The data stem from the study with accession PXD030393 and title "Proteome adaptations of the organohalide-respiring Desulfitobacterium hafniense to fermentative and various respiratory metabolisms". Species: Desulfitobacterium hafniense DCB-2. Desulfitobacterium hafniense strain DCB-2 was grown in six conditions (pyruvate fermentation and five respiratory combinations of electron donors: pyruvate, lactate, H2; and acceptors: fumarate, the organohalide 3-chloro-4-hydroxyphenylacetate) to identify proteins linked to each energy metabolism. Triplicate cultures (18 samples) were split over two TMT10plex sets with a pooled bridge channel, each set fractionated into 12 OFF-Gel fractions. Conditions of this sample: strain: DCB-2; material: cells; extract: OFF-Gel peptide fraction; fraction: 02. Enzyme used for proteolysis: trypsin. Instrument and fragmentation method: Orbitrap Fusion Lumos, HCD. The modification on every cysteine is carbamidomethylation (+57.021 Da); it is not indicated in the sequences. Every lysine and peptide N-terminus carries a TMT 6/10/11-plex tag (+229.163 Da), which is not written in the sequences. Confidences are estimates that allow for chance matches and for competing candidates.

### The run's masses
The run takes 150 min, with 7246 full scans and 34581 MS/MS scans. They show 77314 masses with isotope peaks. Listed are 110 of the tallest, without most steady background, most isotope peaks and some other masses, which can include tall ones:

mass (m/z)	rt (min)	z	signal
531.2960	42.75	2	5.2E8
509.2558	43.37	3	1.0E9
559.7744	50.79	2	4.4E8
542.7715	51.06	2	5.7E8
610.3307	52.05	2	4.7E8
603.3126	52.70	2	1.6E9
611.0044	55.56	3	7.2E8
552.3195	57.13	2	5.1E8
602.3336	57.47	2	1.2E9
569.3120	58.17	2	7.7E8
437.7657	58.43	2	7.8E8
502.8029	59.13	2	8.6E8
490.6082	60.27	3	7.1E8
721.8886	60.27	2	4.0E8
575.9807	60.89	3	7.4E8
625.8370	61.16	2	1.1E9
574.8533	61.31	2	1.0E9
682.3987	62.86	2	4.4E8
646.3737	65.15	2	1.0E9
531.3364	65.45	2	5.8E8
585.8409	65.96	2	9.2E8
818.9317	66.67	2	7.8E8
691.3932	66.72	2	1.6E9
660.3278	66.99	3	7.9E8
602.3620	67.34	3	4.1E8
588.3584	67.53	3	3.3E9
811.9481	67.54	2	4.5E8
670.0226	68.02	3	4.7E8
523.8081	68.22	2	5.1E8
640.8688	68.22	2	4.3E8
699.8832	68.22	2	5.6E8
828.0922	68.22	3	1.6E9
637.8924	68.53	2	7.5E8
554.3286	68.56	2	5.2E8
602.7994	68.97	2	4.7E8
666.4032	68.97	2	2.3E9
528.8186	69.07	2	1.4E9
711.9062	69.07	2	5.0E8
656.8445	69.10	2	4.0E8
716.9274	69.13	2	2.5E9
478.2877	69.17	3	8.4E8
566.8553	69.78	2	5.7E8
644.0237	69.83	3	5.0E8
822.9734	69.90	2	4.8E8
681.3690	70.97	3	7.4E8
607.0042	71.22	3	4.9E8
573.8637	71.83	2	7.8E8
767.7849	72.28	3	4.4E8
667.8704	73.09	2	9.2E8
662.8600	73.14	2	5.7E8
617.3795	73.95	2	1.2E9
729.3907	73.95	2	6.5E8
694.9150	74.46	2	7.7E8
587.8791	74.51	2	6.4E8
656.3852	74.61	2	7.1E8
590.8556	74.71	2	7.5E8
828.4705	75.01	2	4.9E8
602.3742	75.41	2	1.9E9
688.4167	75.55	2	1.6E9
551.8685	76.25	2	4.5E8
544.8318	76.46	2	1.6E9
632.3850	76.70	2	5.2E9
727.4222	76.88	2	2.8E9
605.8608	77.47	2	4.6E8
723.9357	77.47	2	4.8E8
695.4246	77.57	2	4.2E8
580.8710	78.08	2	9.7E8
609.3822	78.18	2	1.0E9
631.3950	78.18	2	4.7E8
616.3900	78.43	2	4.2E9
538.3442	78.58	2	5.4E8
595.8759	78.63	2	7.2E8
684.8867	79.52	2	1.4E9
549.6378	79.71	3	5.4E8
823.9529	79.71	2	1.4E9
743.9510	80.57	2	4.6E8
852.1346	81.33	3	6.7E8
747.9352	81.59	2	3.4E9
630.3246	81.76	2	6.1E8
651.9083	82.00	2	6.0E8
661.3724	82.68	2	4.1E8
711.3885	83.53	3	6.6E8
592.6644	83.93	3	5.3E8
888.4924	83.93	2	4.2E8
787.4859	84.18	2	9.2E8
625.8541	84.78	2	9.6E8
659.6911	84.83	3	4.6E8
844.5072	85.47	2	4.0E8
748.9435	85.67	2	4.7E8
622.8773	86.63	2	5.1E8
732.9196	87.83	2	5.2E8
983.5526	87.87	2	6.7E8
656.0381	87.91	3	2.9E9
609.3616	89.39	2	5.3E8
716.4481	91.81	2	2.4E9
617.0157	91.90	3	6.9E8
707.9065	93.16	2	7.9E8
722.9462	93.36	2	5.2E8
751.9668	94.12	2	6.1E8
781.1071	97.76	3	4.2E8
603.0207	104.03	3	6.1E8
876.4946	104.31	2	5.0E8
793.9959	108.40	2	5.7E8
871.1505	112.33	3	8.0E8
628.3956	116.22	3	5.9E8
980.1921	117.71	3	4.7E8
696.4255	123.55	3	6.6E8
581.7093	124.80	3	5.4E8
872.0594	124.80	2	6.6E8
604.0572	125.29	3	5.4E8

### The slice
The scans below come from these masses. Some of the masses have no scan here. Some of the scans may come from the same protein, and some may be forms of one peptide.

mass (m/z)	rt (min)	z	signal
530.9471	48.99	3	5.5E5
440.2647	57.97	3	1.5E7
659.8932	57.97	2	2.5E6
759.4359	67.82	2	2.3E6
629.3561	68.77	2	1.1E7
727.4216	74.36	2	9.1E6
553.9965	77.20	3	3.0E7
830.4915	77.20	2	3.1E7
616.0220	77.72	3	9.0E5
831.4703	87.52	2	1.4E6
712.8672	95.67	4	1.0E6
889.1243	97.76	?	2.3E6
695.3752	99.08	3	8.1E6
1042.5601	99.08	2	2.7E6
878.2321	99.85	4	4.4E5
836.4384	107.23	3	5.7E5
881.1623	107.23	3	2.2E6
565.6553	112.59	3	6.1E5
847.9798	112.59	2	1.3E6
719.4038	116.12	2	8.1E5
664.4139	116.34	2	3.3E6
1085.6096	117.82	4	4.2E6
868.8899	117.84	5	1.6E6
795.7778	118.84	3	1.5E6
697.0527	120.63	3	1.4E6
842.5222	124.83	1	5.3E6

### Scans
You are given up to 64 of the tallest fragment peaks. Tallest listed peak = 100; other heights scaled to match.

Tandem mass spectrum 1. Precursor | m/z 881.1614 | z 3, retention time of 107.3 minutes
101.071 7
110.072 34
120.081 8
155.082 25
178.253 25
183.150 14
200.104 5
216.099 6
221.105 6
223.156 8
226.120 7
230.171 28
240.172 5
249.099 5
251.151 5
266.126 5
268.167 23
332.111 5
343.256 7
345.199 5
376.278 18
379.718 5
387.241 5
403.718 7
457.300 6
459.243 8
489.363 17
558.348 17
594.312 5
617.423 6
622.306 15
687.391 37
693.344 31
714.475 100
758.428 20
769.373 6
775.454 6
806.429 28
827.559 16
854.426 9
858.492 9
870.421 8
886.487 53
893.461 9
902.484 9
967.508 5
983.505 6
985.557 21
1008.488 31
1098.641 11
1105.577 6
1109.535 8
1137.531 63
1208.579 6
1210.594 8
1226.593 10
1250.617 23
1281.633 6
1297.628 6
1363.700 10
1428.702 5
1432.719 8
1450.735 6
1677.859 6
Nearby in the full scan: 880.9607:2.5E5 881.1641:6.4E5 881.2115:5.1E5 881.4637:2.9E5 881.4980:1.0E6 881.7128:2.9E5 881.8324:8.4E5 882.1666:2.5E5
Proposed peptides:
#1 DNYALSDEILSVQHLPQLK	0.99
Ions assigned: {"Q immonium": 101.07, "H immonium": 110.07, "internal HL-CO": 223.16, "internal PQ": 226.12, "whole tag": 230.17, "internal HL": 251.15, "internal QH": 266.13, "internal SDE": 332.11, "b1+": 345.20, "y1+": 376.28, "b2+": 459.24, "y2+": 489.36, "a3+": 594.31, "y3+": 617.42, "b3+": 622.31, "b4+": 693.34, "y4+": 714.48, "b5+": 806.43, "y5+": 827.56, "b6+": 893.46, "b7+": 1008.49, "a8+": 1109.54, "b8+": 1137.53, "b9+": 1250.62, "b10+": 1363.70, "b11-H2O+": 1432.72, "b11+": 1450.74, "b13+": 1677.86}

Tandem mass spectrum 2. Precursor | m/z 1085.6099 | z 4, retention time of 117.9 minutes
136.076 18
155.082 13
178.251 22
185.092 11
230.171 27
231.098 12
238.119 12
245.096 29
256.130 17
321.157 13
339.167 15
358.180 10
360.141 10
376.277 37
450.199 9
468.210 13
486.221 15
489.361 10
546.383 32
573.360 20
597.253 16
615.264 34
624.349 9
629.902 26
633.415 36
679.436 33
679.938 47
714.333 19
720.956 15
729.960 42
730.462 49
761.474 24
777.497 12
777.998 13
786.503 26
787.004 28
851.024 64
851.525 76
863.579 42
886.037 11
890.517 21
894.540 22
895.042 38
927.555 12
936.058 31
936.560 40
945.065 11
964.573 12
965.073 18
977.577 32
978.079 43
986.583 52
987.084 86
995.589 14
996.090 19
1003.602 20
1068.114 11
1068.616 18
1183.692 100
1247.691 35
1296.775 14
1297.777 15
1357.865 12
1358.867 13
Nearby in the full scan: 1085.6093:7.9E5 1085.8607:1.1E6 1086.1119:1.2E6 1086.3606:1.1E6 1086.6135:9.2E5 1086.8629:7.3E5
Proposed peptides:
#1 YLKPGQLVTLESTTYPGTTEEVILPM(ox)LEQSGLK	0.99
Ions assigned: {"Y immonium": 136.08, "internal PG": 155.08, "whole tag": 230.17, "internal TE": 231.10, "internal PGT-H2O": 238.12, "internal PM(ox)": 245.10, "internal PGT": 256.13, "internal LPM(ox)": 358.18, "internal TEE": 360.14, "y1+": 376.28, "internal PGTTE": 486.22, "y2+": 489.36, "y3+": 546.38, "b6++": 573.36, "internal PGTTEE": 615.26, "y9++": 624.35, "b7++": 629.90, "y4+": 633.42, "b8++": 679.44, "b8++ iso1": 679.94, "b9-H2O++": 720.96, "b9++": 729.96, "b9++ iso1": 730.46, "y5+": 761.47, "b10-H2O++": 777.50, "b10-H2O++ iso1": 778.00, "b10++": 786.50, "b10++ iso1": 787.00, "b11++": 851.02, "b11++ iso1": 851.53, "b3+": 863.58, "y6+": 890.52, "b12++": 894.54, "b12++ iso1": 895.04, "b13-H2O++": 936.06, "b13-H2O++ iso1": 936.56, "b13++": 945.07, "y7-NH3+": 986.58, "b14-NH3++": 987.08, "b14++": 995.59, "b14++ iso1": 996.09, "y7+": 1003.60, "b15-H2O++": 1068.11, "b15-NH3++": 1068.62, "y9-CH4SO+": 1183.69, "y9+": 1247.69, "y10-CH4SO+": 1296.78, "y10-CH4SO+ iso1": 1297.78, "b8+": 1357.87, "b8+ iso1": 1358.87}

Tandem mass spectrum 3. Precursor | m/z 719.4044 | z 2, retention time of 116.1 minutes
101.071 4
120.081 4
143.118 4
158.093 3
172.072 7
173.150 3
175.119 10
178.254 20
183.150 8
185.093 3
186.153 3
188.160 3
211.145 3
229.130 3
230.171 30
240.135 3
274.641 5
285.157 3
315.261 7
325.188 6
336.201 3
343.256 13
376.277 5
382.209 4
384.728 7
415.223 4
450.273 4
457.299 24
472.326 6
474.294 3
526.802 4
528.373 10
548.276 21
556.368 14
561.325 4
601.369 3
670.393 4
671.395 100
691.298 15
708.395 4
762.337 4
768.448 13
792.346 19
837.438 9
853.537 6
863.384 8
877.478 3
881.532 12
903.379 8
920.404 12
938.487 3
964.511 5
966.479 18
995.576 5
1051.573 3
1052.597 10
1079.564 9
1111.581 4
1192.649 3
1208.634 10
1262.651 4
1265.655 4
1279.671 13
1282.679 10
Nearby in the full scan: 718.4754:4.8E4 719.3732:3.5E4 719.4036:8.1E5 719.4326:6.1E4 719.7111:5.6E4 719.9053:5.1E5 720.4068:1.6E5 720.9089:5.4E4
Proposed peptides:
#1 PFSFEELLAR	0.99
Ions assigned: {"F immonium": 120.08, "y1-NH3+": 158.09, "y1+": 175.12, "y2-NH3+": 229.13, "whole tag": 230.17, "y4+": 472.33, "b2+": 474.29, "b3+": 561.33, "y5+": 601.37, "b4+": 708.40, "b5+": 837.44, "y7+": 877.48, "a6+": 938.49, "y8+": 964.51, "b6+": 966.48, "a7+": 1051.57, "b7+": 1079.56, "y9+": 1111.58, "b8+": 1192.65}

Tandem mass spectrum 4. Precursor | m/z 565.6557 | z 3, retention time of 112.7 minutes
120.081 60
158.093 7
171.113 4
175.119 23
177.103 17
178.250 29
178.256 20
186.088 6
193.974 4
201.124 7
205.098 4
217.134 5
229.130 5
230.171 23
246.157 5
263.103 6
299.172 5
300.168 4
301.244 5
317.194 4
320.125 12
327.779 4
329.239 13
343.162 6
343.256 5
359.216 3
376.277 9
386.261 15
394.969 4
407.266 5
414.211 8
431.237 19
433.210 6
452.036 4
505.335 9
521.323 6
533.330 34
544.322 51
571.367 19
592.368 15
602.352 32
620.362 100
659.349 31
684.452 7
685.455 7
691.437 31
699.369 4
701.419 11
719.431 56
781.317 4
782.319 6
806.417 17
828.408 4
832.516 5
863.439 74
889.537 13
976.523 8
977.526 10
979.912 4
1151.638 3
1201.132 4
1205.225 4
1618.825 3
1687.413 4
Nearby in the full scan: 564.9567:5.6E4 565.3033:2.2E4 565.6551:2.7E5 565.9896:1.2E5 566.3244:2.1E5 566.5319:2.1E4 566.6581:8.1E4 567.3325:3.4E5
Proposed peptides:
#1 VGFSVIGFDINAAR	0.99
Ions assigned: {"F immonium": 120.08, "y1-NH3+": 158.09, "internal IG": 171.11, "y1+": 175.12, "internal GF-CO": 177.10, "internal NA": 186.09, "internal GF": 205.10, "y2-NH3+": 229.13, "whole tag": 230.17, "y2+": 246.16, "internal FD": 263.10, "internal INA": 299.17, "y3-NH3+": 300.17, "a1+": 301.24, "y3+": 317.19, "internal GFD": 320.13, "b1+": 329.24, "internal DIN": 343.16, "b2+": 386.26, "y4-NH3+": 414.21, "y4+": 431.24, "internal IGFD": 433.21, "a3+": 505.34, "b3+": 533.33, "y5+": 544.32, "a4+": 592.37, "b4-H2O+": 602.35, "b4+": 620.36, "y6+": 659.35, "a5+": 691.44, "b5-H2O+": 701.42, "b5+": 719.43, "y7+": 806.42, "b6+": 832.52, "y8+": 863.44, "b7+": 889.54, "y9+": 976.52, "b9+": 1151.64}

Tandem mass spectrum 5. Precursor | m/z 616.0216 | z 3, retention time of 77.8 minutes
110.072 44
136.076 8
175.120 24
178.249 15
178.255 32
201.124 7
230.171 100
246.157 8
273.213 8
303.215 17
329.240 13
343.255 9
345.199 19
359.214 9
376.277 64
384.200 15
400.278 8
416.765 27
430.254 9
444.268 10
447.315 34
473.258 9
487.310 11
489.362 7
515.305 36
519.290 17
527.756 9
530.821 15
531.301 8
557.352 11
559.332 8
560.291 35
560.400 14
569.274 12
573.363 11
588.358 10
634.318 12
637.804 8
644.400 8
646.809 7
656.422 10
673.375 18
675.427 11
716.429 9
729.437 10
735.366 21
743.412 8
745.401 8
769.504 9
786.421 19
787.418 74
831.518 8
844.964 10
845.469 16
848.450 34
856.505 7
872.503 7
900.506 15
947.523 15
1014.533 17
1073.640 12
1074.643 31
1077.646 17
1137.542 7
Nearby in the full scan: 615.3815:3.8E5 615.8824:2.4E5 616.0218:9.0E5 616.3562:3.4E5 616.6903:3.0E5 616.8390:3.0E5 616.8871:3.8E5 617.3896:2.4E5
Proposed peptides:
#1 DVINDLDVSNRK	0.80
Ions assigned: {"whole tag": 230.17, "b1+": 345.20, "y1+": 376.28, "y5++": 416.77, "b2+": 444.27, "y7++": 530.82, "b3+": 557.35, "y4-NH3+": 716.43, "b5+": 786.42, "b7+": 1014.53}

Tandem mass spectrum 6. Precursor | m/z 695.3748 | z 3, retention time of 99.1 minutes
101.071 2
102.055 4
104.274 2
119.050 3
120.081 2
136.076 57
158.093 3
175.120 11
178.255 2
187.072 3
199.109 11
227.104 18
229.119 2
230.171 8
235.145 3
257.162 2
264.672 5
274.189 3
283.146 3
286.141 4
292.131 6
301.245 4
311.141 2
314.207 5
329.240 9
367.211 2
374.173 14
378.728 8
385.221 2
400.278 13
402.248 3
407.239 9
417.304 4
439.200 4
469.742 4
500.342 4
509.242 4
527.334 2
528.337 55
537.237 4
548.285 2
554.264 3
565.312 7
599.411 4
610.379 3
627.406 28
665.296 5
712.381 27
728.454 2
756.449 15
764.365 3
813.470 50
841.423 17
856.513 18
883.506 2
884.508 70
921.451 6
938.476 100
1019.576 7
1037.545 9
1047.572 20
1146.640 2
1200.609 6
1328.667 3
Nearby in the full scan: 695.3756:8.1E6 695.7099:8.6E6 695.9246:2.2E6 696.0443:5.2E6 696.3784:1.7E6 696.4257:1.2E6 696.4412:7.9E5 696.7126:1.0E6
Proposed peptides:
#1 VAQVEGAYVPEFYQVR	0.99
Ions assigned: {"Q immonium": 101.07, "E immonium": 102.06, "F immonium": 120.08, "Y immonium": 136.08, "y1-NH3+": 158.09, "y1+": 175.12, "internal EG": 187.07, "internal PE-CO": 199.11, "internal PE": 227.10, "internal VE": 229.12, "whole tag": 230.17, "y2-NH3+": 257.16, "y2+": 274.19, "internal FY-CO": 283.15, "internal VEG": 286.14, "internal YQ": 292.13, "a1+": 301.25, "internal FY": 311.14, "b1+": 329.24, "internal PEF": 374.17, "y3-NH3+": 385.22, "b2+": 400.28, "y3+": 402.25, "internal FYQ": 439.20, "y7++": 469.74, "a3+": 500.34, "b3+": 528.34, "internal PEFY": 537.24, "y4-NH3+": 548.29, "y4+": 565.31, "a4+": 599.41, "b4-NH3+": 610.38, "b4+": 627.41, "internal PEFYQ": 665.30, "y5+": 712.38, "a5+": 728.45, "b5+": 756.45, "internal PEFYQV": 764.37, "b6+": 813.47, "y6+": 841.42, "a7+": 856.51, "b7+": 884.51, "y7-NH3+": 921.45, "y7+": 938.48, "a8+": 1019.58, "y8+": 1037.55, "b8+": 1047.57, "b9+": 1146.64, "y9+": 1200.61, "y11+": 1328.67}

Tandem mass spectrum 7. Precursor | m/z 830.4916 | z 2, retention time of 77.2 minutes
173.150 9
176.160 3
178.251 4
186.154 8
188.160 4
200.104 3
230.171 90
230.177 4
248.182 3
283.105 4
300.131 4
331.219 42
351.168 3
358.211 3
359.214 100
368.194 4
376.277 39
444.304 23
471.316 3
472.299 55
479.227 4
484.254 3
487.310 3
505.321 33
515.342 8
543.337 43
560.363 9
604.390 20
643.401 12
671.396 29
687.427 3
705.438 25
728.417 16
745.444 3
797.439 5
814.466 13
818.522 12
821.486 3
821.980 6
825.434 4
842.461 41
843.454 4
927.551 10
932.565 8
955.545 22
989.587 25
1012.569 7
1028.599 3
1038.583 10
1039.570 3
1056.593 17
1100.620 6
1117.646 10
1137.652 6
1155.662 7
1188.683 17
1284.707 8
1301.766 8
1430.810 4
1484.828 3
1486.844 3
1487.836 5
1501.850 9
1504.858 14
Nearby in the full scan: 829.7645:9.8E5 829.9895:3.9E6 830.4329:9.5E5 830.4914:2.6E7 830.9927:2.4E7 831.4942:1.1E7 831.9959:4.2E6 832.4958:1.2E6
Proposed peptides:
#1 EIAQGNLTVEK	0.99
Ions assigned: {"internal AQ": 200.10, "whole tag": 230.17, "internal QGN": 300.13, "a1+": 331.22, "b1+": 359.21, "y1+": 376.28, "a2+": 444.30, "b2+": 472.30, "y2-H2O+": 487.31, "y2+": 505.32, "a3+": 515.34, "b3+": 543.34, "y3+": 604.39, "a4+": 643.40, "b4+": 671.40, "y4-H2O+": 687.43, "y4+": 705.44, "b5+": 728.42, "a6+": 814.47, "y5+": 818.52, "parent-H2O++": 821.49, "parent-NH3++": 821.98, "b6-NH3+": 825.43, "b6+": 842.46, "a7+": 927.55, "y6+": 932.57, "b7+": 955.55, "y7+": 989.59, "a8+": 1028.60, "b8-H2O+": 1038.58, "b8-NH3+": 1039.57, "b8+": 1056.59, "y8-NH3+": 1100.62, "y8+": 1117.65, "b9-H2O+": 1137.65, "b9+": 1155.66, "y9+": 1188.68, "b10+": 1284.71, "y10+": 1301.77}

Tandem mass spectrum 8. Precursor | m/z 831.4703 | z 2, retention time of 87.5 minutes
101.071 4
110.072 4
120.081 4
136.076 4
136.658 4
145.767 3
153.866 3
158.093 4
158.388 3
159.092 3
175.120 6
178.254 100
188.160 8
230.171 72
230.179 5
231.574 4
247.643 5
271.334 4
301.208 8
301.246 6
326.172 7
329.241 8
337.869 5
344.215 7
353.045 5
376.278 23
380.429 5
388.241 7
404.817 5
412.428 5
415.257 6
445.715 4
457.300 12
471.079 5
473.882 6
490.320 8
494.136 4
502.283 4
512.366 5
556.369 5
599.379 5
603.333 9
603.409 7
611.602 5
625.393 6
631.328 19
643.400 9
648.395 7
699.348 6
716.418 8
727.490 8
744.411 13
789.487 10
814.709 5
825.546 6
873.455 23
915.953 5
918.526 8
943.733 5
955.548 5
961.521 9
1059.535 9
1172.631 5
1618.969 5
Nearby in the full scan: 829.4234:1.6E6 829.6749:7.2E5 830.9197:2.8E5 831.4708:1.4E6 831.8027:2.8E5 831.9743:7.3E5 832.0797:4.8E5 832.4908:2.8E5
Proposed peptides:
#1 ASNEIEWINK	0.99
Ions assigned: {"W immonium": 159.09, "whole tag": 230.17, "b1+": 301.21, "y1+": 376.28, "b2+": 388.24, "y2+": 490.32, "b3+": 502.28, "a4+": 603.33, "y3+": 603.41, "b4+": 631.33, "a5+": 716.42, "b5+": 744.41, "y4+": 789.49, "b6+": 873.46, "y5+": 918.53, "b7+": 1059.54, "b8+": 1172.63}

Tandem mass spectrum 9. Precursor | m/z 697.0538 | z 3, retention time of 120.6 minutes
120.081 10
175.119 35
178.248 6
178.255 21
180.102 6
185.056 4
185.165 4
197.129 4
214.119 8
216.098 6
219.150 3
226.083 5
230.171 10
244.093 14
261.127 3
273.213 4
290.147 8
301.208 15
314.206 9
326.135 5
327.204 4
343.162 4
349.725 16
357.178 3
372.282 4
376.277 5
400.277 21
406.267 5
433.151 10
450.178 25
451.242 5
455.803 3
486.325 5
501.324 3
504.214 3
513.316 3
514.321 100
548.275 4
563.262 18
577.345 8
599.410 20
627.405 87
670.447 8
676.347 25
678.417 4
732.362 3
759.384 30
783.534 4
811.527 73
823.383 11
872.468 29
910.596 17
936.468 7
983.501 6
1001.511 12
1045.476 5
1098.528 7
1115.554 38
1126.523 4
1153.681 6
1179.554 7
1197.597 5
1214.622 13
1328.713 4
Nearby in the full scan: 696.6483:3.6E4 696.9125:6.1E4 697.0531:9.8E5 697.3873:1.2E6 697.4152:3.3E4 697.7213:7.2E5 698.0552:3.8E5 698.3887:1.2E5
Proposed peptides:
#1 AVNIALVNELM(ox)LLCDR	0.99
Ions assigned: {"y1+": 175.12, "internal VN": 214.12, "internal NE-CO": 216.10, "internal NE-H2O": 226.08, "whole tag": 230.17, "internal NE": 244.09, "internal LM(ox)": 261.13, "a1+": 273.21, "y2+": 290.15, "b1+": 301.21, "internal VNI": 327.20, "internal VNE": 343.16, "internal NEL": 357.18, "a2+": 372.28, "b2+": 400.28, "y3-NH3+": 433.15, "y3+": 450.18, "a3+": 486.33, "internal NELM(ox)": 504.21, "b3+": 514.32, "y4+": 563.26, "a4+": 599.41, "b4+": 627.41, "y5+": 676.35, "y6-CH4SO+": 759.38, "a6+": 783.53, "b6+": 811.53, "y6+": 823.38, "y7-CH4SO+": 872.47, "b7+": 910.60, "y7+": 936.47, "y8-CH4SO+": 1001.51, "y9-CH4SO+": 1115.55, "b9+": 1153.68, "y9+": 1179.55, "y10-CH4SO+": 1214.62}

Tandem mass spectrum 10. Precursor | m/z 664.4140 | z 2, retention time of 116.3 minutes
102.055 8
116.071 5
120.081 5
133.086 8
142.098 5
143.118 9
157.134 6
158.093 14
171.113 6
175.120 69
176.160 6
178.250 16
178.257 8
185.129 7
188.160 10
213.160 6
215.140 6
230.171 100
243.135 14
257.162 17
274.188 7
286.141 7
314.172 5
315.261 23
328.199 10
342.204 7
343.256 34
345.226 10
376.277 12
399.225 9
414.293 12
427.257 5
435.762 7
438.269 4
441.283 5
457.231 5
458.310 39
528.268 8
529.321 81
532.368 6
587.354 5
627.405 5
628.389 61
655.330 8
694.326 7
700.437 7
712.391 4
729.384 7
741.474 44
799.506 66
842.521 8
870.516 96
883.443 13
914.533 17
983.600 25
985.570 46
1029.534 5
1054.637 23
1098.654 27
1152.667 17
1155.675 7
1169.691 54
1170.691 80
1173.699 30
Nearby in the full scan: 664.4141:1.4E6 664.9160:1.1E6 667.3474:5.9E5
Proposed peptides:
#1 LADVLELAVR	0.99
Ions assigned: {"E immonium": 102.06, "internal AV-CO": 143.12, "internal LA-CO": 157.13, "y1-NH3+": 158.09, "internal AV": 171.11, "y1+": 175.12, "internal LA": 185.13, "internal VL": 213.16, "internal LE-CO": 215.14, "whole tag": 230.17, "internal LE": 243.14, "y2-NH3+": 257.16, "y2+": 274.19, "internal ADV": 286.14, "internal ELA": 314.17, "a1+": 315.26, "y3-NH3+": 328.20, "internal VLE": 342.20, "b1+": 343.26, "y3+": 345.23, "internal ADVL": 399.23, "b2+": 414.29, "internal LELA": 427.26, "y4-NH3+": 441.28, "internal DVLE": 457.23, "y4+": 458.31, "b3+": 529.32, "y5+": 587.35, "b4+": 628.39, "y6+": 700.44, "b5+": 741.47, "y7+": 799.51, "a6+": 842.52, "b6+": 870.52, "y8+": 914.53, "b7+": 983.60, "y9+": 985.57, "b8+": 1054.64}

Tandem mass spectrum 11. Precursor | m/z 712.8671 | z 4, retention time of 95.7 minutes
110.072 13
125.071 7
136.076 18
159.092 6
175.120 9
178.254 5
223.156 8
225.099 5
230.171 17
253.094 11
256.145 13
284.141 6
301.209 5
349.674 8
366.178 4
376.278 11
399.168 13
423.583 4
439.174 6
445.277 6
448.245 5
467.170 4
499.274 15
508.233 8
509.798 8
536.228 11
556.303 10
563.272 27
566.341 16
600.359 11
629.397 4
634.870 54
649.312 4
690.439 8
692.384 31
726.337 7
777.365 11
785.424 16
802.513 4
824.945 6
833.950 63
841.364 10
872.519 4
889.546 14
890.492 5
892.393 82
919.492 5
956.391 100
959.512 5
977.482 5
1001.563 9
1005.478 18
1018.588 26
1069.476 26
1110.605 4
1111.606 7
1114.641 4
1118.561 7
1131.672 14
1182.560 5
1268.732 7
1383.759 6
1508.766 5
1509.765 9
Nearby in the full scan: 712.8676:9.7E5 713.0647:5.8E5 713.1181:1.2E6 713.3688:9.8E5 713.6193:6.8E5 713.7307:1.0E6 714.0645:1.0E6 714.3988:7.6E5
Proposed peptides:
#1 AM(ox)DYDDILPWDHIESGVNKR	0.99
Ions assigned: {"H immonium": 110.07, "Y immonium": 136.08, "W immonium": 159.09, "y1+": 175.12, "internal DH-CO": 225.10, "whole tag": 230.17, "internal DH": 253.09, "internal PW-CO": 256.15, "internal PW": 284.14, "b1+": 301.21, "internal DHI": 366.18, "internal PWD": 399.17, "y9+++": 423.58, "internal WDH": 439.17, "y6++": 445.28, "b2+": 448.25, "b3-CH4SO+": 499.27, "y7++": 509.80, "internal PWDH": 536.23, "y12+++": 556.30, "b3+": 563.27, "y8++": 566.34, "y3-NH3+": 629.40, "y9++": 634.87, "internal PWDHI": 649.31, "y10++": 692.38, "b4+": 726.34, "b5-CH4SO+": 777.37, "y11++": 785.42, "y5+": 802.51, "y12-H2O++": 824.95, "y12++": 833.95, "b5+": 841.36, "y6-NH3+": 872.52, "y6+": 889.55, "y13++": 890.49, "b6-CH4SO+": 892.39, "b6+": 956.39, "y7-NH3+": 1001.56, "b7-CH4SO+": 1005.48, "y7+": 1018.59, "b7+": 1069.48, "y8-NH3+": 1114.64, "b8-CH4SO+": 1118.56, "y8+": 1131.67, "b8+": 1182.56, "y9+": 1268.73, "y10+": 1383.76}

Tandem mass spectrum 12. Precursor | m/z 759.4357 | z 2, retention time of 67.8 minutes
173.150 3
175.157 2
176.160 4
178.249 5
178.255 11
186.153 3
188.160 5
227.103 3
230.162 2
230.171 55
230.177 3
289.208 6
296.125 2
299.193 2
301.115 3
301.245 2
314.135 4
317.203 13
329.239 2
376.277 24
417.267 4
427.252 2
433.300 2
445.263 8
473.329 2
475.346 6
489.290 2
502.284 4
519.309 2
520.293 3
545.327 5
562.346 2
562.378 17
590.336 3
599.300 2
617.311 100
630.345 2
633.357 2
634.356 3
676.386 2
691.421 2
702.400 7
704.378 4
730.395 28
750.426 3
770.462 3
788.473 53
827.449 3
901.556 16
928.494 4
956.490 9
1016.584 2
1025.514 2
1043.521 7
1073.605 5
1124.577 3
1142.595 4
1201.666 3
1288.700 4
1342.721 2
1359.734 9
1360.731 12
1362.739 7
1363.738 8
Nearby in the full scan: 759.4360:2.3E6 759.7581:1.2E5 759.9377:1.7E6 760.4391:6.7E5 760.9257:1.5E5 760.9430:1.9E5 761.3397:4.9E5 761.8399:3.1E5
Proposed peptides:
#1 SQGDIPESVK	0.99
Ions assigned: {"internal PE": 227.10, "whole tag": 230.17, "a1+": 289.21, "internal PES-H2O": 296.13, "internal QGD": 301.12, "internal PES": 314.14, "b1+": 317.20, "y1+": 376.28, "a2+": 417.27, "b2-H2O+": 427.25, "b2+": 445.26, "y2+": 475.35, "b3+": 502.28, "y3+": 562.38, "b4-H2O+": 599.30, "b4+": 617.31, "y4+": 691.42, "a5+": 702.40, "b5+": 730.40, "parent-H2O++": 750.43, "y5-H2O+": 770.46, "y5+": 788.47, "b6+": 827.45, "y6+": 901.56, "a7+": 928.49, "b7+": 956.49, "y7+": 1016.58, "b8-H2O+": 1025.51, "b8+": 1043.52, "y8+": 1073.61, "b9-H2O+": 1124.58, "b9+": 1142.60, "y9+": 1201.67}

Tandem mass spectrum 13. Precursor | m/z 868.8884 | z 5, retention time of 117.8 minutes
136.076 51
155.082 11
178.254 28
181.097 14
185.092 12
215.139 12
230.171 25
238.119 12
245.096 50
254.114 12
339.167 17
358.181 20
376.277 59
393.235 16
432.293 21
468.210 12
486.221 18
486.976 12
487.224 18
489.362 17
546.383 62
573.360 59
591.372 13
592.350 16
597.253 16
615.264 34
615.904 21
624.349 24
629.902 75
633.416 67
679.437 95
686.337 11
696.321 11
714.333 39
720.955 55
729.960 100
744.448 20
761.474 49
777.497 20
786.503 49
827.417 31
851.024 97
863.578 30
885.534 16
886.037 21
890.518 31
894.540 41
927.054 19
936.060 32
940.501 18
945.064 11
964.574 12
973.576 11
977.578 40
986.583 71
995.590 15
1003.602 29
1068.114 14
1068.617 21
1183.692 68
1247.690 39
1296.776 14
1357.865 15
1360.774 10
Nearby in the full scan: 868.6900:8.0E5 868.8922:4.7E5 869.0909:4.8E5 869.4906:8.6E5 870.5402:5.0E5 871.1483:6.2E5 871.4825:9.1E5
Proposed peptides:
#1 YLKPGQLVTLESTTYPGTTEEVILPM(ox)LEQSGLK selected as M+1	0.80
#2 YLKPGQLVTLESTTYPGTTEEVILP(ox)MLEQSGLK selected as M+1	0.20
Ions assigned (best match): {"Y immonium": 136.08, "internal PG": 155.08, "internal TL": 215.14, "whole tag": 230.17, "internal PM(ox)": 245.10, "internal LPM(ox)": 358.18, "y1+": 376.28, "b1+": 393.24, "b3++": 432.29, "internal PGTTE": 486.22, "internal PM(ox)LE": 487.22, "y2+": 489.36, "y3+": 546.38, "b6++": 573.36, "y9-CH4SO++": 592.35, "internal PGTTEE": 615.26, "y9++": 624.35, "b7++": 629.90, "y4+": 633.42, "b8++": 679.44, "b9-H2O++": 720.96, "b9++": 729.96, "y5-NH3+": 744.45, "y5+": 761.47, "b10-H2O++": 777.50, "b10++": 786.50, "b11++": 851.02, "b3+": 863.58, "b12-H2O++": 885.53, "b12-H2O++ iso1": 886.04, "y6+": 890.52, "b12++": 894.54, "b13-H2O++": 936.06, "b13++": 945.06, "y7-NH3+": 986.58, "b14++": 995.59, "y7+": 1003.60, "b15-H2O++": 1068.11, "b15-H2O++ iso1": 1068.62, "y9-CH4SO+": 1183.69, "y9+": 1247.69, "y10-CH4SO+": 1296.78, "b8+": 1357.87, "y10+": 1360.77}

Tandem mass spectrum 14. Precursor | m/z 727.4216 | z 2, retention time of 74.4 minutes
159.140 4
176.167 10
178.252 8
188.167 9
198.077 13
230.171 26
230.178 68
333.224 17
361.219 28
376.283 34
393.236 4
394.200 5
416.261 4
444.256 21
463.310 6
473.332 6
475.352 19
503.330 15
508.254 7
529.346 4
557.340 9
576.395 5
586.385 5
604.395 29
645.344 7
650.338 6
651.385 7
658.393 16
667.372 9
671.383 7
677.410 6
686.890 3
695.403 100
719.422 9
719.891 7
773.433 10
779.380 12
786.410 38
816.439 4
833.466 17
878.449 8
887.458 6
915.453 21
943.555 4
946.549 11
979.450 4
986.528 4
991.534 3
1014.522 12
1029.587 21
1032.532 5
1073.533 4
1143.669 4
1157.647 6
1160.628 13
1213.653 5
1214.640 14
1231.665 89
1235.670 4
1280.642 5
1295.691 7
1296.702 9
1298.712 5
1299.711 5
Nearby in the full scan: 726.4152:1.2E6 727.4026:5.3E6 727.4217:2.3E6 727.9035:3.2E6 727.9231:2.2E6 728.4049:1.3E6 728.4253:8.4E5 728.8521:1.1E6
Proposed peptides:
#1 YQEEVLSK	0.90
Ions assigned: {"whole tag": 230.17, "b1+": 393.24, "y2+": 463.31, "y3+": 576.40, "b3+": 650.34, "b4+": 779.38, "b5+": 878.45, "b6+": 991.53}

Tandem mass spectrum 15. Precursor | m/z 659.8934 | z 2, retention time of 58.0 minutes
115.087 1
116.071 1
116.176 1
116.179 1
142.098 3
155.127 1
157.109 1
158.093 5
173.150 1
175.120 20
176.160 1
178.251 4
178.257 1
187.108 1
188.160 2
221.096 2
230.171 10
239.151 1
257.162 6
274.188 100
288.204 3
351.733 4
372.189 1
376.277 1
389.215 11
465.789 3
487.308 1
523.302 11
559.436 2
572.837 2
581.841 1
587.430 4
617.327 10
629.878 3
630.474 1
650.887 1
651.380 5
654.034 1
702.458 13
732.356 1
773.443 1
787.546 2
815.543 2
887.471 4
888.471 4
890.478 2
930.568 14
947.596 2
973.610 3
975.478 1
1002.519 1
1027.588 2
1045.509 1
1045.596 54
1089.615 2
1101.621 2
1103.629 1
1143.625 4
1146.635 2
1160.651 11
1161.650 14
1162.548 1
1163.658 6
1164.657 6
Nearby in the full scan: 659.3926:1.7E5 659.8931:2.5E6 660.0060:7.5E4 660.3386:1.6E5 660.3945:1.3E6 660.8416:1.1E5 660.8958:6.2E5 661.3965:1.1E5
Proposed peptides:
#1 KDIDDVR	0.99
Ions assigned: {"y1-H2O+": 157.11, "y1-NH3+": 158.09, "y1+": 175.12, "whole tag": 230.17, "y2-NH3+": 257.16, "y2+": 274.19, "y3-NH3+": 372.19, "y3+": 389.22, "b4++": 465.79, "b5++": 523.30, "a1+": 559.44, "b6++": 572.84, "b1+": 587.43, "y5+": 617.33, "parent-H2O++": 650.89, "parent-NH3++": 651.38, "b2+": 702.46, "y6+": 732.36, "a3+": 787.55, "b3+": 815.54, "b4+": 930.57, "b5-H2O+": 1027.59, "b5+": 1045.60}

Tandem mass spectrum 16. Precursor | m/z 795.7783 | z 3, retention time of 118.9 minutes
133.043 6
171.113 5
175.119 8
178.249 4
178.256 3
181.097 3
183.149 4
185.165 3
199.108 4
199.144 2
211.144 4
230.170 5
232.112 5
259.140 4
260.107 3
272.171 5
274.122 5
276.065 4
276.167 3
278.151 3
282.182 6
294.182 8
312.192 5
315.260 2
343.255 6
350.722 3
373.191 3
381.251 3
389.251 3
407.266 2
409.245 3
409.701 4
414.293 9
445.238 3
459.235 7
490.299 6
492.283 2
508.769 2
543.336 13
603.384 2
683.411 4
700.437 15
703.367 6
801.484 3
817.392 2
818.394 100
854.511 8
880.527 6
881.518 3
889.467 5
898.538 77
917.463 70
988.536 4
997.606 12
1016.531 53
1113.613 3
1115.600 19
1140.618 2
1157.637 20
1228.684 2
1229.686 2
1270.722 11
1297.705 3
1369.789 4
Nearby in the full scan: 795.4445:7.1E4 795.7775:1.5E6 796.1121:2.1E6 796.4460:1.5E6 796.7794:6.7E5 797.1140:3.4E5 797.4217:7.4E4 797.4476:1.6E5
Proposed peptides:
#1 LAECDVVVICVPTPLTITR	0.99
Ions assigned: {"C(cam) immonium": 133.04, "internal PT-CO": 171.11, "y1+": 175.12, "internal PT-H2O": 181.10, "internal PL-CO": 183.15, "internal PT": 199.11, "internal VV": 199.14, "internal PL": 211.14, "whole tag": 230.17, "internal CV-CO": 232.11, "y2-NH3+": 259.14, "internal CV": 260.11, "internal IC": 274.12, "internal CD": 276.07, "y2+": 276.17, "internal TPL-H2O": 294.18, "internal TPL": 312.19, "a1+": 315.26, "b1+": 343.26, "y6++": 350.72, "internal VIC": 373.19, "y3+": 389.25, "internal PTPL": 409.25, "b2+": 414.29, "y4+": 490.30, "b3+": 543.34, "y5+": 603.38, "y6-NH3+": 683.41, "y6+": 700.44, "b4+": 703.37, "y7+": 801.48, "b5+": 818.39, "y8-H2O+": 880.53, "y8-NH3+": 881.52, "a6+": 889.47, "y8+": 898.54, "b6+": 917.46, "a7+": 988.54, "y9+": 997.61, "b7+": 1016.53, "b8+": 1115.60, "y10-NH3+": 1140.62, "y10+": 1157.64, "b9+": 1228.68, "b9+ iso1": 1229.69, "y11+": 1270.72, "y12+": 1369.79}

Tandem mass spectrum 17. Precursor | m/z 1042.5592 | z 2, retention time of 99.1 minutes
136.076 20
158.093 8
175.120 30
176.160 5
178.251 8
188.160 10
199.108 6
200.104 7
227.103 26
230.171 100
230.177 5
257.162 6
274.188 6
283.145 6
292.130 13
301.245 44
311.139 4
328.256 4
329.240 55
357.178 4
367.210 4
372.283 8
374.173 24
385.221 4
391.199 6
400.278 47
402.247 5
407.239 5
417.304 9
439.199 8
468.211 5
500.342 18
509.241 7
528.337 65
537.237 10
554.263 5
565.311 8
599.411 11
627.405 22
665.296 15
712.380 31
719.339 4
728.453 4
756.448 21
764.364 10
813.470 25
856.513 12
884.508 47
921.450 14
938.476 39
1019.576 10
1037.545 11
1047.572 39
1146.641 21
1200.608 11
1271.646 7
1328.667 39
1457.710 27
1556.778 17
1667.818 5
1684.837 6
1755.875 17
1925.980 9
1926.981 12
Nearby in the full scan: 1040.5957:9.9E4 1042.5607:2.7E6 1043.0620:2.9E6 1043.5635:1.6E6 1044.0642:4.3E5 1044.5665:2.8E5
Same neutral mass as scan 6, in a different charge state and at about the same time. Shared peaks include scan 6's y2+, y3+, y4+, y5+, y7+, y8+, y9+ and y11+.
Proposed peptides:
#1 VAQVEGAYVPEFYQVR	0.99
Ions assigned: {"Y immonium": 136.08, "y1-NH3+": 158.09, "y1+": 175.12, "internal PE-CO": 199.11, "internal AQ": 200.10, "internal PE": 227.10, "whole tag": 230.17, "y2-NH3+": 257.16, "y2+": 274.19, "internal FY-CO": 283.15, "internal YQ": 292.13, "a1+": 301.25, "internal FY": 311.14, "b1+": 329.24, "internal QVE": 357.18, "a2+": 372.28, "internal PEF": 374.17, "y3-NH3+": 385.22, "internal YQV": 391.20, "b2+": 400.28, "y3+": 402.25, "internal FYQ": 439.20, "a3+": 500.34, "b3+": 528.34, "internal PEFY": 537.24, "y4+": 565.31, "a4+": 599.41, "b4+": 627.41, "internal PEFYQ": 665.30, "y5+": 712.38, "a5+": 728.45, "b5+": 756.45, "internal PEFYQV": 764.36, "b6+": 813.47, "a7+": 856.51, "b7+": 884.51, "y7-NH3+": 921.45, "y7+": 938.48, "a8+": 1019.58, "y8+": 1037.55, "b8+": 1047.57, "b9+": 1146.64, "y9+": 1200.61, "y10+": 1271.65, "y11+": 1328.67, "y12+": 1457.71, "y13+": 1556.78, "y14-NH3+": 1667.82, "y14+": 1684.84, "y15+": 1755.88}

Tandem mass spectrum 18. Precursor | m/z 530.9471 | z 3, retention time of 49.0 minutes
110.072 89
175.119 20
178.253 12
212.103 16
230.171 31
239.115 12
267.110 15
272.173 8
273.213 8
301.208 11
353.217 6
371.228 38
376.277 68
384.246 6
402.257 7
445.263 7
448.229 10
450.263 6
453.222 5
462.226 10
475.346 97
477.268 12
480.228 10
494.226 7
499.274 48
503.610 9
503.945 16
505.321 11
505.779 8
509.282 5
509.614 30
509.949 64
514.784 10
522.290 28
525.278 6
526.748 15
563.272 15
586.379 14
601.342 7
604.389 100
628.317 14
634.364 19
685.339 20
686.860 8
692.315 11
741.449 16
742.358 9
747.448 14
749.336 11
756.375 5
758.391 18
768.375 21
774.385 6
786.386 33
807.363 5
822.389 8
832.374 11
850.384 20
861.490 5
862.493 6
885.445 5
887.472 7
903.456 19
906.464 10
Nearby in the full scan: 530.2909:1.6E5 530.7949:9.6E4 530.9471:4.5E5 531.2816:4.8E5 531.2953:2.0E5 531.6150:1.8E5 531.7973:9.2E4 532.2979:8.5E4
Proposed peptides:
#1 AM(ox)N(deam)EGTHEVK	0.99
Ions assigned: {"H immonium": 110.07, "whole tag": 230.17, "internal TH": 239.12, "internal HE": 267.11, "a1+": 273.21, "b1+": 301.21, "y4++": 371.23, "y1+": 376.28, "b2-CH4SO+": 384.25, "y6++": 450.26, "y2+": 475.35, "b7++": 494.23, "b3-CH4SO+": 499.27, "y7-H2O++": 505.78, "parent-CH4SO+++": 509.61, "y7++": 514.78, "b3+": 563.27, "y3-H2O+": 586.38, "y3+": 604.39, "b4-CH4SO+": 628.32, "b5-CH4SO+": 685.34, "b4+": 692.32, "y4+": 741.45, "b5+": 749.34, "b6-CH4SO+": 786.39, "a6+": 822.39, "b6-H2O+": 832.37, "b6+": 850.38}

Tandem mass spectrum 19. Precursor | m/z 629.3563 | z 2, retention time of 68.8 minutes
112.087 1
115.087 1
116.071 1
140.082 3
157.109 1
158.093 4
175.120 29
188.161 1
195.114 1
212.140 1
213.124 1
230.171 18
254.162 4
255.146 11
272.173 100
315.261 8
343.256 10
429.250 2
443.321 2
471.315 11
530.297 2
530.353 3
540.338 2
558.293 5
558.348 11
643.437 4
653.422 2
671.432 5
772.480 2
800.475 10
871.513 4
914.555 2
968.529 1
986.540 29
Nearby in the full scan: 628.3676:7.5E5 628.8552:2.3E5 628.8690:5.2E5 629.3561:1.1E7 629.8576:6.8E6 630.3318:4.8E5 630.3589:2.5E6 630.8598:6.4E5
Proposed peptides:
#1 IQSIEADPR	0.99
Ions assigned: {"R-NH3 immonium": 112.09, "y1-H2O+": 157.11, "y1-NH3+": 158.09, "y1+": 175.12, "whole tag": 230.17, "y2-H2O+": 254.16, "y2-NH3+": 255.15, "y2+": 272.17, "a1+": 315.26, "b1+": 343.26, "a2+": 443.32, "b2+": 471.32, "a3+": 530.35, "b3-H2O+": 540.34, "b3+": 558.35, "a4+": 643.44, "b4-H2O+": 653.42, "b4+": 671.43, "a5+": 772.48, "b5+": 800.48, "b6+": 871.51, "b7-H2O+": 968.53, "b7+": 986.54}

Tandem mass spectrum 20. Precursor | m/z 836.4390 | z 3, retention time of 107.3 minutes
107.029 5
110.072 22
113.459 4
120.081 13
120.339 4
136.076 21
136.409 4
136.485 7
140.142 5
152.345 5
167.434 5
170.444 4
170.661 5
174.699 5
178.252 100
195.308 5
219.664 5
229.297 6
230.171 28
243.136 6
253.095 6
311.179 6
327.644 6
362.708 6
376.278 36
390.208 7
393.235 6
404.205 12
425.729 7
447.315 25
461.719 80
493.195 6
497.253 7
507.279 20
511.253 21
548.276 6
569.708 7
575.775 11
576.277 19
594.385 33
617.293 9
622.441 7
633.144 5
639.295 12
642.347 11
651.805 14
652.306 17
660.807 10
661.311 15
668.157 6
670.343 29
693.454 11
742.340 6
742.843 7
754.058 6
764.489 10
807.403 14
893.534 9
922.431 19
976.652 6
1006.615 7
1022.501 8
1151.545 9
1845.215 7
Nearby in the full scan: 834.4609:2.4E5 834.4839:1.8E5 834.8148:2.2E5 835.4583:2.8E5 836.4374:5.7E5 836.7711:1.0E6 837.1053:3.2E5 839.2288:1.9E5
Proposed peptides:
#1 YNYHDVETSYLEAVFAK	0.99
Ions assigned: {"H immonium": 110.07, "F immonium": 120.08, "Y immonium": 136.08, "whole tag": 230.17, "internal LE": 243.14, "internal HD": 253.10, "y1+": 376.28, "b1+": 393.24, "b4++": 404.21, "y2+": 447.32, "b5++": 461.72, "b2+": 507.28, "b6++": 511.25, "b7++": 575.78, "y3+": 594.39, "b8-H2O++": 617.29, "a3+": 642.35, "b9-H2O++": 660.81, "b9-H2O++ iso1": 661.31, "b3+": 670.34, "y4+": 693.45, "b10-H2O++": 742.34, "b10-H2O++ iso1": 742.84, "y5+": 764.49, "b4+": 807.40, "y6+": 893.53, "b5+": 922.43, "y7+": 1006.62}

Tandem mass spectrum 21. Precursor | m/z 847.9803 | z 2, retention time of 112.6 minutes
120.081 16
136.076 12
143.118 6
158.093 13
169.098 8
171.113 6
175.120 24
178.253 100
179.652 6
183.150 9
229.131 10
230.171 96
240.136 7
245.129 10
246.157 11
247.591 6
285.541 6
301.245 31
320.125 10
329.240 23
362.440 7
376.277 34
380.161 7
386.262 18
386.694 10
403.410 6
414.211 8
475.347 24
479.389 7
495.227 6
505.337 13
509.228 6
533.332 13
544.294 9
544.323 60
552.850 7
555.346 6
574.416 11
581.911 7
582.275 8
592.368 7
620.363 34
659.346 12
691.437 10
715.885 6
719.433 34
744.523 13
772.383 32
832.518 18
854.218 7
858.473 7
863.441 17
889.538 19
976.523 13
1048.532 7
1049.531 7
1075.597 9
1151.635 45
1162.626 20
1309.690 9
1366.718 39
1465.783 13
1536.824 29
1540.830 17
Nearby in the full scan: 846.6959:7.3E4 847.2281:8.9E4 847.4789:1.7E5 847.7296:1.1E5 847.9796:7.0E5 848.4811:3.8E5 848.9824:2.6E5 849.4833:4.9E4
Same neutral mass as scan 4, at another charge and at about the same time. Recurring here: scan 4's b7+, b9+, y1+, y2+, y5+, y6+, y8+ and y9+.
Proposed peptides:
#1 VGFSVIGFDINAAR	0.99
Ions assigned: {"F immonium": 120.08, "internal IG-CO": 143.12, "y1-NH3+": 158.09, "internal IG": 171.11, "y1+": 175.12, "y2-NH3+": 229.13, "whole tag": 230.17, "y2+": 246.16, "a1+": 301.25, "internal GFD": 320.13, "b1+": 329.24, "b2+": 386.26, "y4-NH3+": 414.21, "a3+": 505.34, "b3+": 533.33, "y5+": 544.32, "a4+": 592.37, "b4+": 620.36, "y6+": 659.35, "a5+": 691.44, "b5+": 719.43, "b6+": 832.52, "y8+": 863.44, "b7+": 889.54, "y9+": 976.52, "y10+": 1075.60, "b9+": 1151.64, "y11+": 1162.63, "y12+": 1309.69, "y13+": 1366.72}

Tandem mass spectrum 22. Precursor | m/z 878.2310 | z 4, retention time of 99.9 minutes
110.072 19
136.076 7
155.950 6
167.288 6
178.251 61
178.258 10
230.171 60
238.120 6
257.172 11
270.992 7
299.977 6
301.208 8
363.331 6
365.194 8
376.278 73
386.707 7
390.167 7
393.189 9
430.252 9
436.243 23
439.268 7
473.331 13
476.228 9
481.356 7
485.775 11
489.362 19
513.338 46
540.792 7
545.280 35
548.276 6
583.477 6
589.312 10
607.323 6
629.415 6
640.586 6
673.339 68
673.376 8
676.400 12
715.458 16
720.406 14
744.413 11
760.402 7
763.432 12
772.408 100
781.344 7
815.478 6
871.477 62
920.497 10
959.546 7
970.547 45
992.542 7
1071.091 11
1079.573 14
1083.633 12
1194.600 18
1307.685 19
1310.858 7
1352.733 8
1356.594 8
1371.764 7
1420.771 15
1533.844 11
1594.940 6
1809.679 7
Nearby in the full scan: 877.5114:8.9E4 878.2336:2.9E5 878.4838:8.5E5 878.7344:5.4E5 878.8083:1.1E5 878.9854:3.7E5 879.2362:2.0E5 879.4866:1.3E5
Proposed peptides:
#1 AEDQVVVIDTAPTGHTLLLLDSTQSYHK	0.99
Ions assigned: {"H immonium": 110.07, "Y immonium": 136.08, "whole tag": 230.17, "y2++": 257.17, "b1+": 301.21, "y1+": 376.28, "internal PTGH": 393.19, "b2+": 430.25, "y2+": 513.34, "b3+": 545.28, "internal PTGHTL": 607.32, "b4+": 673.34, "y3+": 676.40, "a5+": 744.41, "y4+": 763.43, "b5+": 772.41, "b6+": 871.48, "b7+": 970.55, "y6+": 992.54, "y7+": 1079.57, "b8+": 1083.63, "y8+": 1194.60, "y9+": 1307.69, "b11-H2O+": 1352.73, "y10+": 1420.77, "y11+": 1533.84}

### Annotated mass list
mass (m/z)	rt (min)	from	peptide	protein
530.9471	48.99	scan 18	AM(ox)N(deam)EGTHEVK	Methyl-accepting chemotaxis sensory transducer (B8FS10)
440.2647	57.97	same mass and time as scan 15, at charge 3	KDIDDVR	Nucleotide sugar dehydrogenase (B8FWK7)
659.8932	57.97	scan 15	KDIDDVR	Nucleotide sugar dehydrogenase (B8FWK7)
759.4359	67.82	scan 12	SQGDIPESVK	Arsenite-activated ATPase ArsA (B8G132)
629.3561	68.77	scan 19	IQSIEADPR	Radical SAM domain protein (B8FUS6)
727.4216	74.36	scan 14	YQEEVLSK	Arsenite-activated ATPase ArsA (B8G132)
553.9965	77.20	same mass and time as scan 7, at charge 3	EIAQGNLTVEK	Methyl-accepting chemotaxis sensory transducer (B8FS10)
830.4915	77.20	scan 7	EIAQGNLTVEK	Methyl-accepting chemotaxis sensory transducer (B8FS10)
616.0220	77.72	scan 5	DVINDLDVSNRK (uncertain)	Arsenite-activated ATPase ArsA (B8G132), if the peptide is right
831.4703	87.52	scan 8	ASNEIEWINK	Arsenite-activated ATPase ArsA (B8G132)
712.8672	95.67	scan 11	AM(ox)DYDDILPWDHIESGVNKR	Radical SAM domain protein (B8FUS6)
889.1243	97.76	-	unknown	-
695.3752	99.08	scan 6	VAQVEGAYVPEFYQVR	Radical SAM domain protein (B8FUS6)
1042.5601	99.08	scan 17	VAQVEGAYVPEFYQVR	Radical SAM domain protein (B8FUS6)
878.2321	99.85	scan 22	AEDQVVVIDTAPTGHTLLLLDSTQSYHK	Arsenite-activated ATPase ArsA (B8G132)
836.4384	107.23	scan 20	YNYHDVETSYLEAVFAK	Radical SAM domain protein (B8FUS6)
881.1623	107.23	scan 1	DNYALSDEILSVQHLPQLK	Arsenite-activated ATPase ArsA (B8G132)
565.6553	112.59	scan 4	VGFSVIGFDINAAR	Nucleotide sugar dehydrogenase (B8FWK7)
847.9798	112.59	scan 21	VGFSVIGFDINAAR	Nucleotide sugar dehydrogenase (B8FWK7)
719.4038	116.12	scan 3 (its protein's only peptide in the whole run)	PFSFEELLAR	Stage 0 sporulation protein A homolog (B8FYH8) (rests on one peptide)
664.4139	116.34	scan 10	LADVLELAVR	Radical SAM domain protein (B8FUS6)
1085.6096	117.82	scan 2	YLKPGQLVTLESTTYPGTTEEVILPM(ox)LEQSGLK	Nucleotide sugar dehydrogenase (B8FWK7)
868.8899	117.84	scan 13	YLKPGQLVTLESTTYPGTTEEVILPM(ox)LEQSGLK selected as M+1 (site uncertain)	Nucleotide sugar dehydrogenase (B8FWK7)
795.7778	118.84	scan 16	LAECDVVVICVPTPLTITR	Nucleotide sugar dehydrogenase (B8FWK7)
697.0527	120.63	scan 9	AVNIALVNELM(ox)LLCDR	Nucleotide sugar dehydrogenase (B8FWK7)
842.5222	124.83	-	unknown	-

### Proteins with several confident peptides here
- Scans 1, 8, 12, 14 and 22: 5 peptides of Arsenite-activated ATPase ArsA (Dhaf_1189, B8G132). These scans cover residues 296-314, 391-398, 436-463, 468-477 and 542-551 of its 578 residues. Scan 5 may belong here too.
- Scans 2, 4, 9, 13, 15, 16 and 21: 5 peptides of Nucleotide sugar dehydrogenase (Dhaf_4504, B8FWK7). These scans cover residues 48-61, 98-116, 133-165, 238-253 and 350-356 of its 451 residues.
- Scans 6, 10, 11, 17, 19 and 20: 5 peptides of Radical SAM domain protein (Dhaf_4341, B8FUS6). These scans cover residues 202-217, 224-232, 494-510, 515-524 and 559-578 of its 618 residues.
- Scans 7 and 18: 2 peptides of Methyl-accepting chemotaxis sensory transducer (Dhaf_2112, B8FS10). These scans cover residues 228-238 and 460-469 of its 571 residues.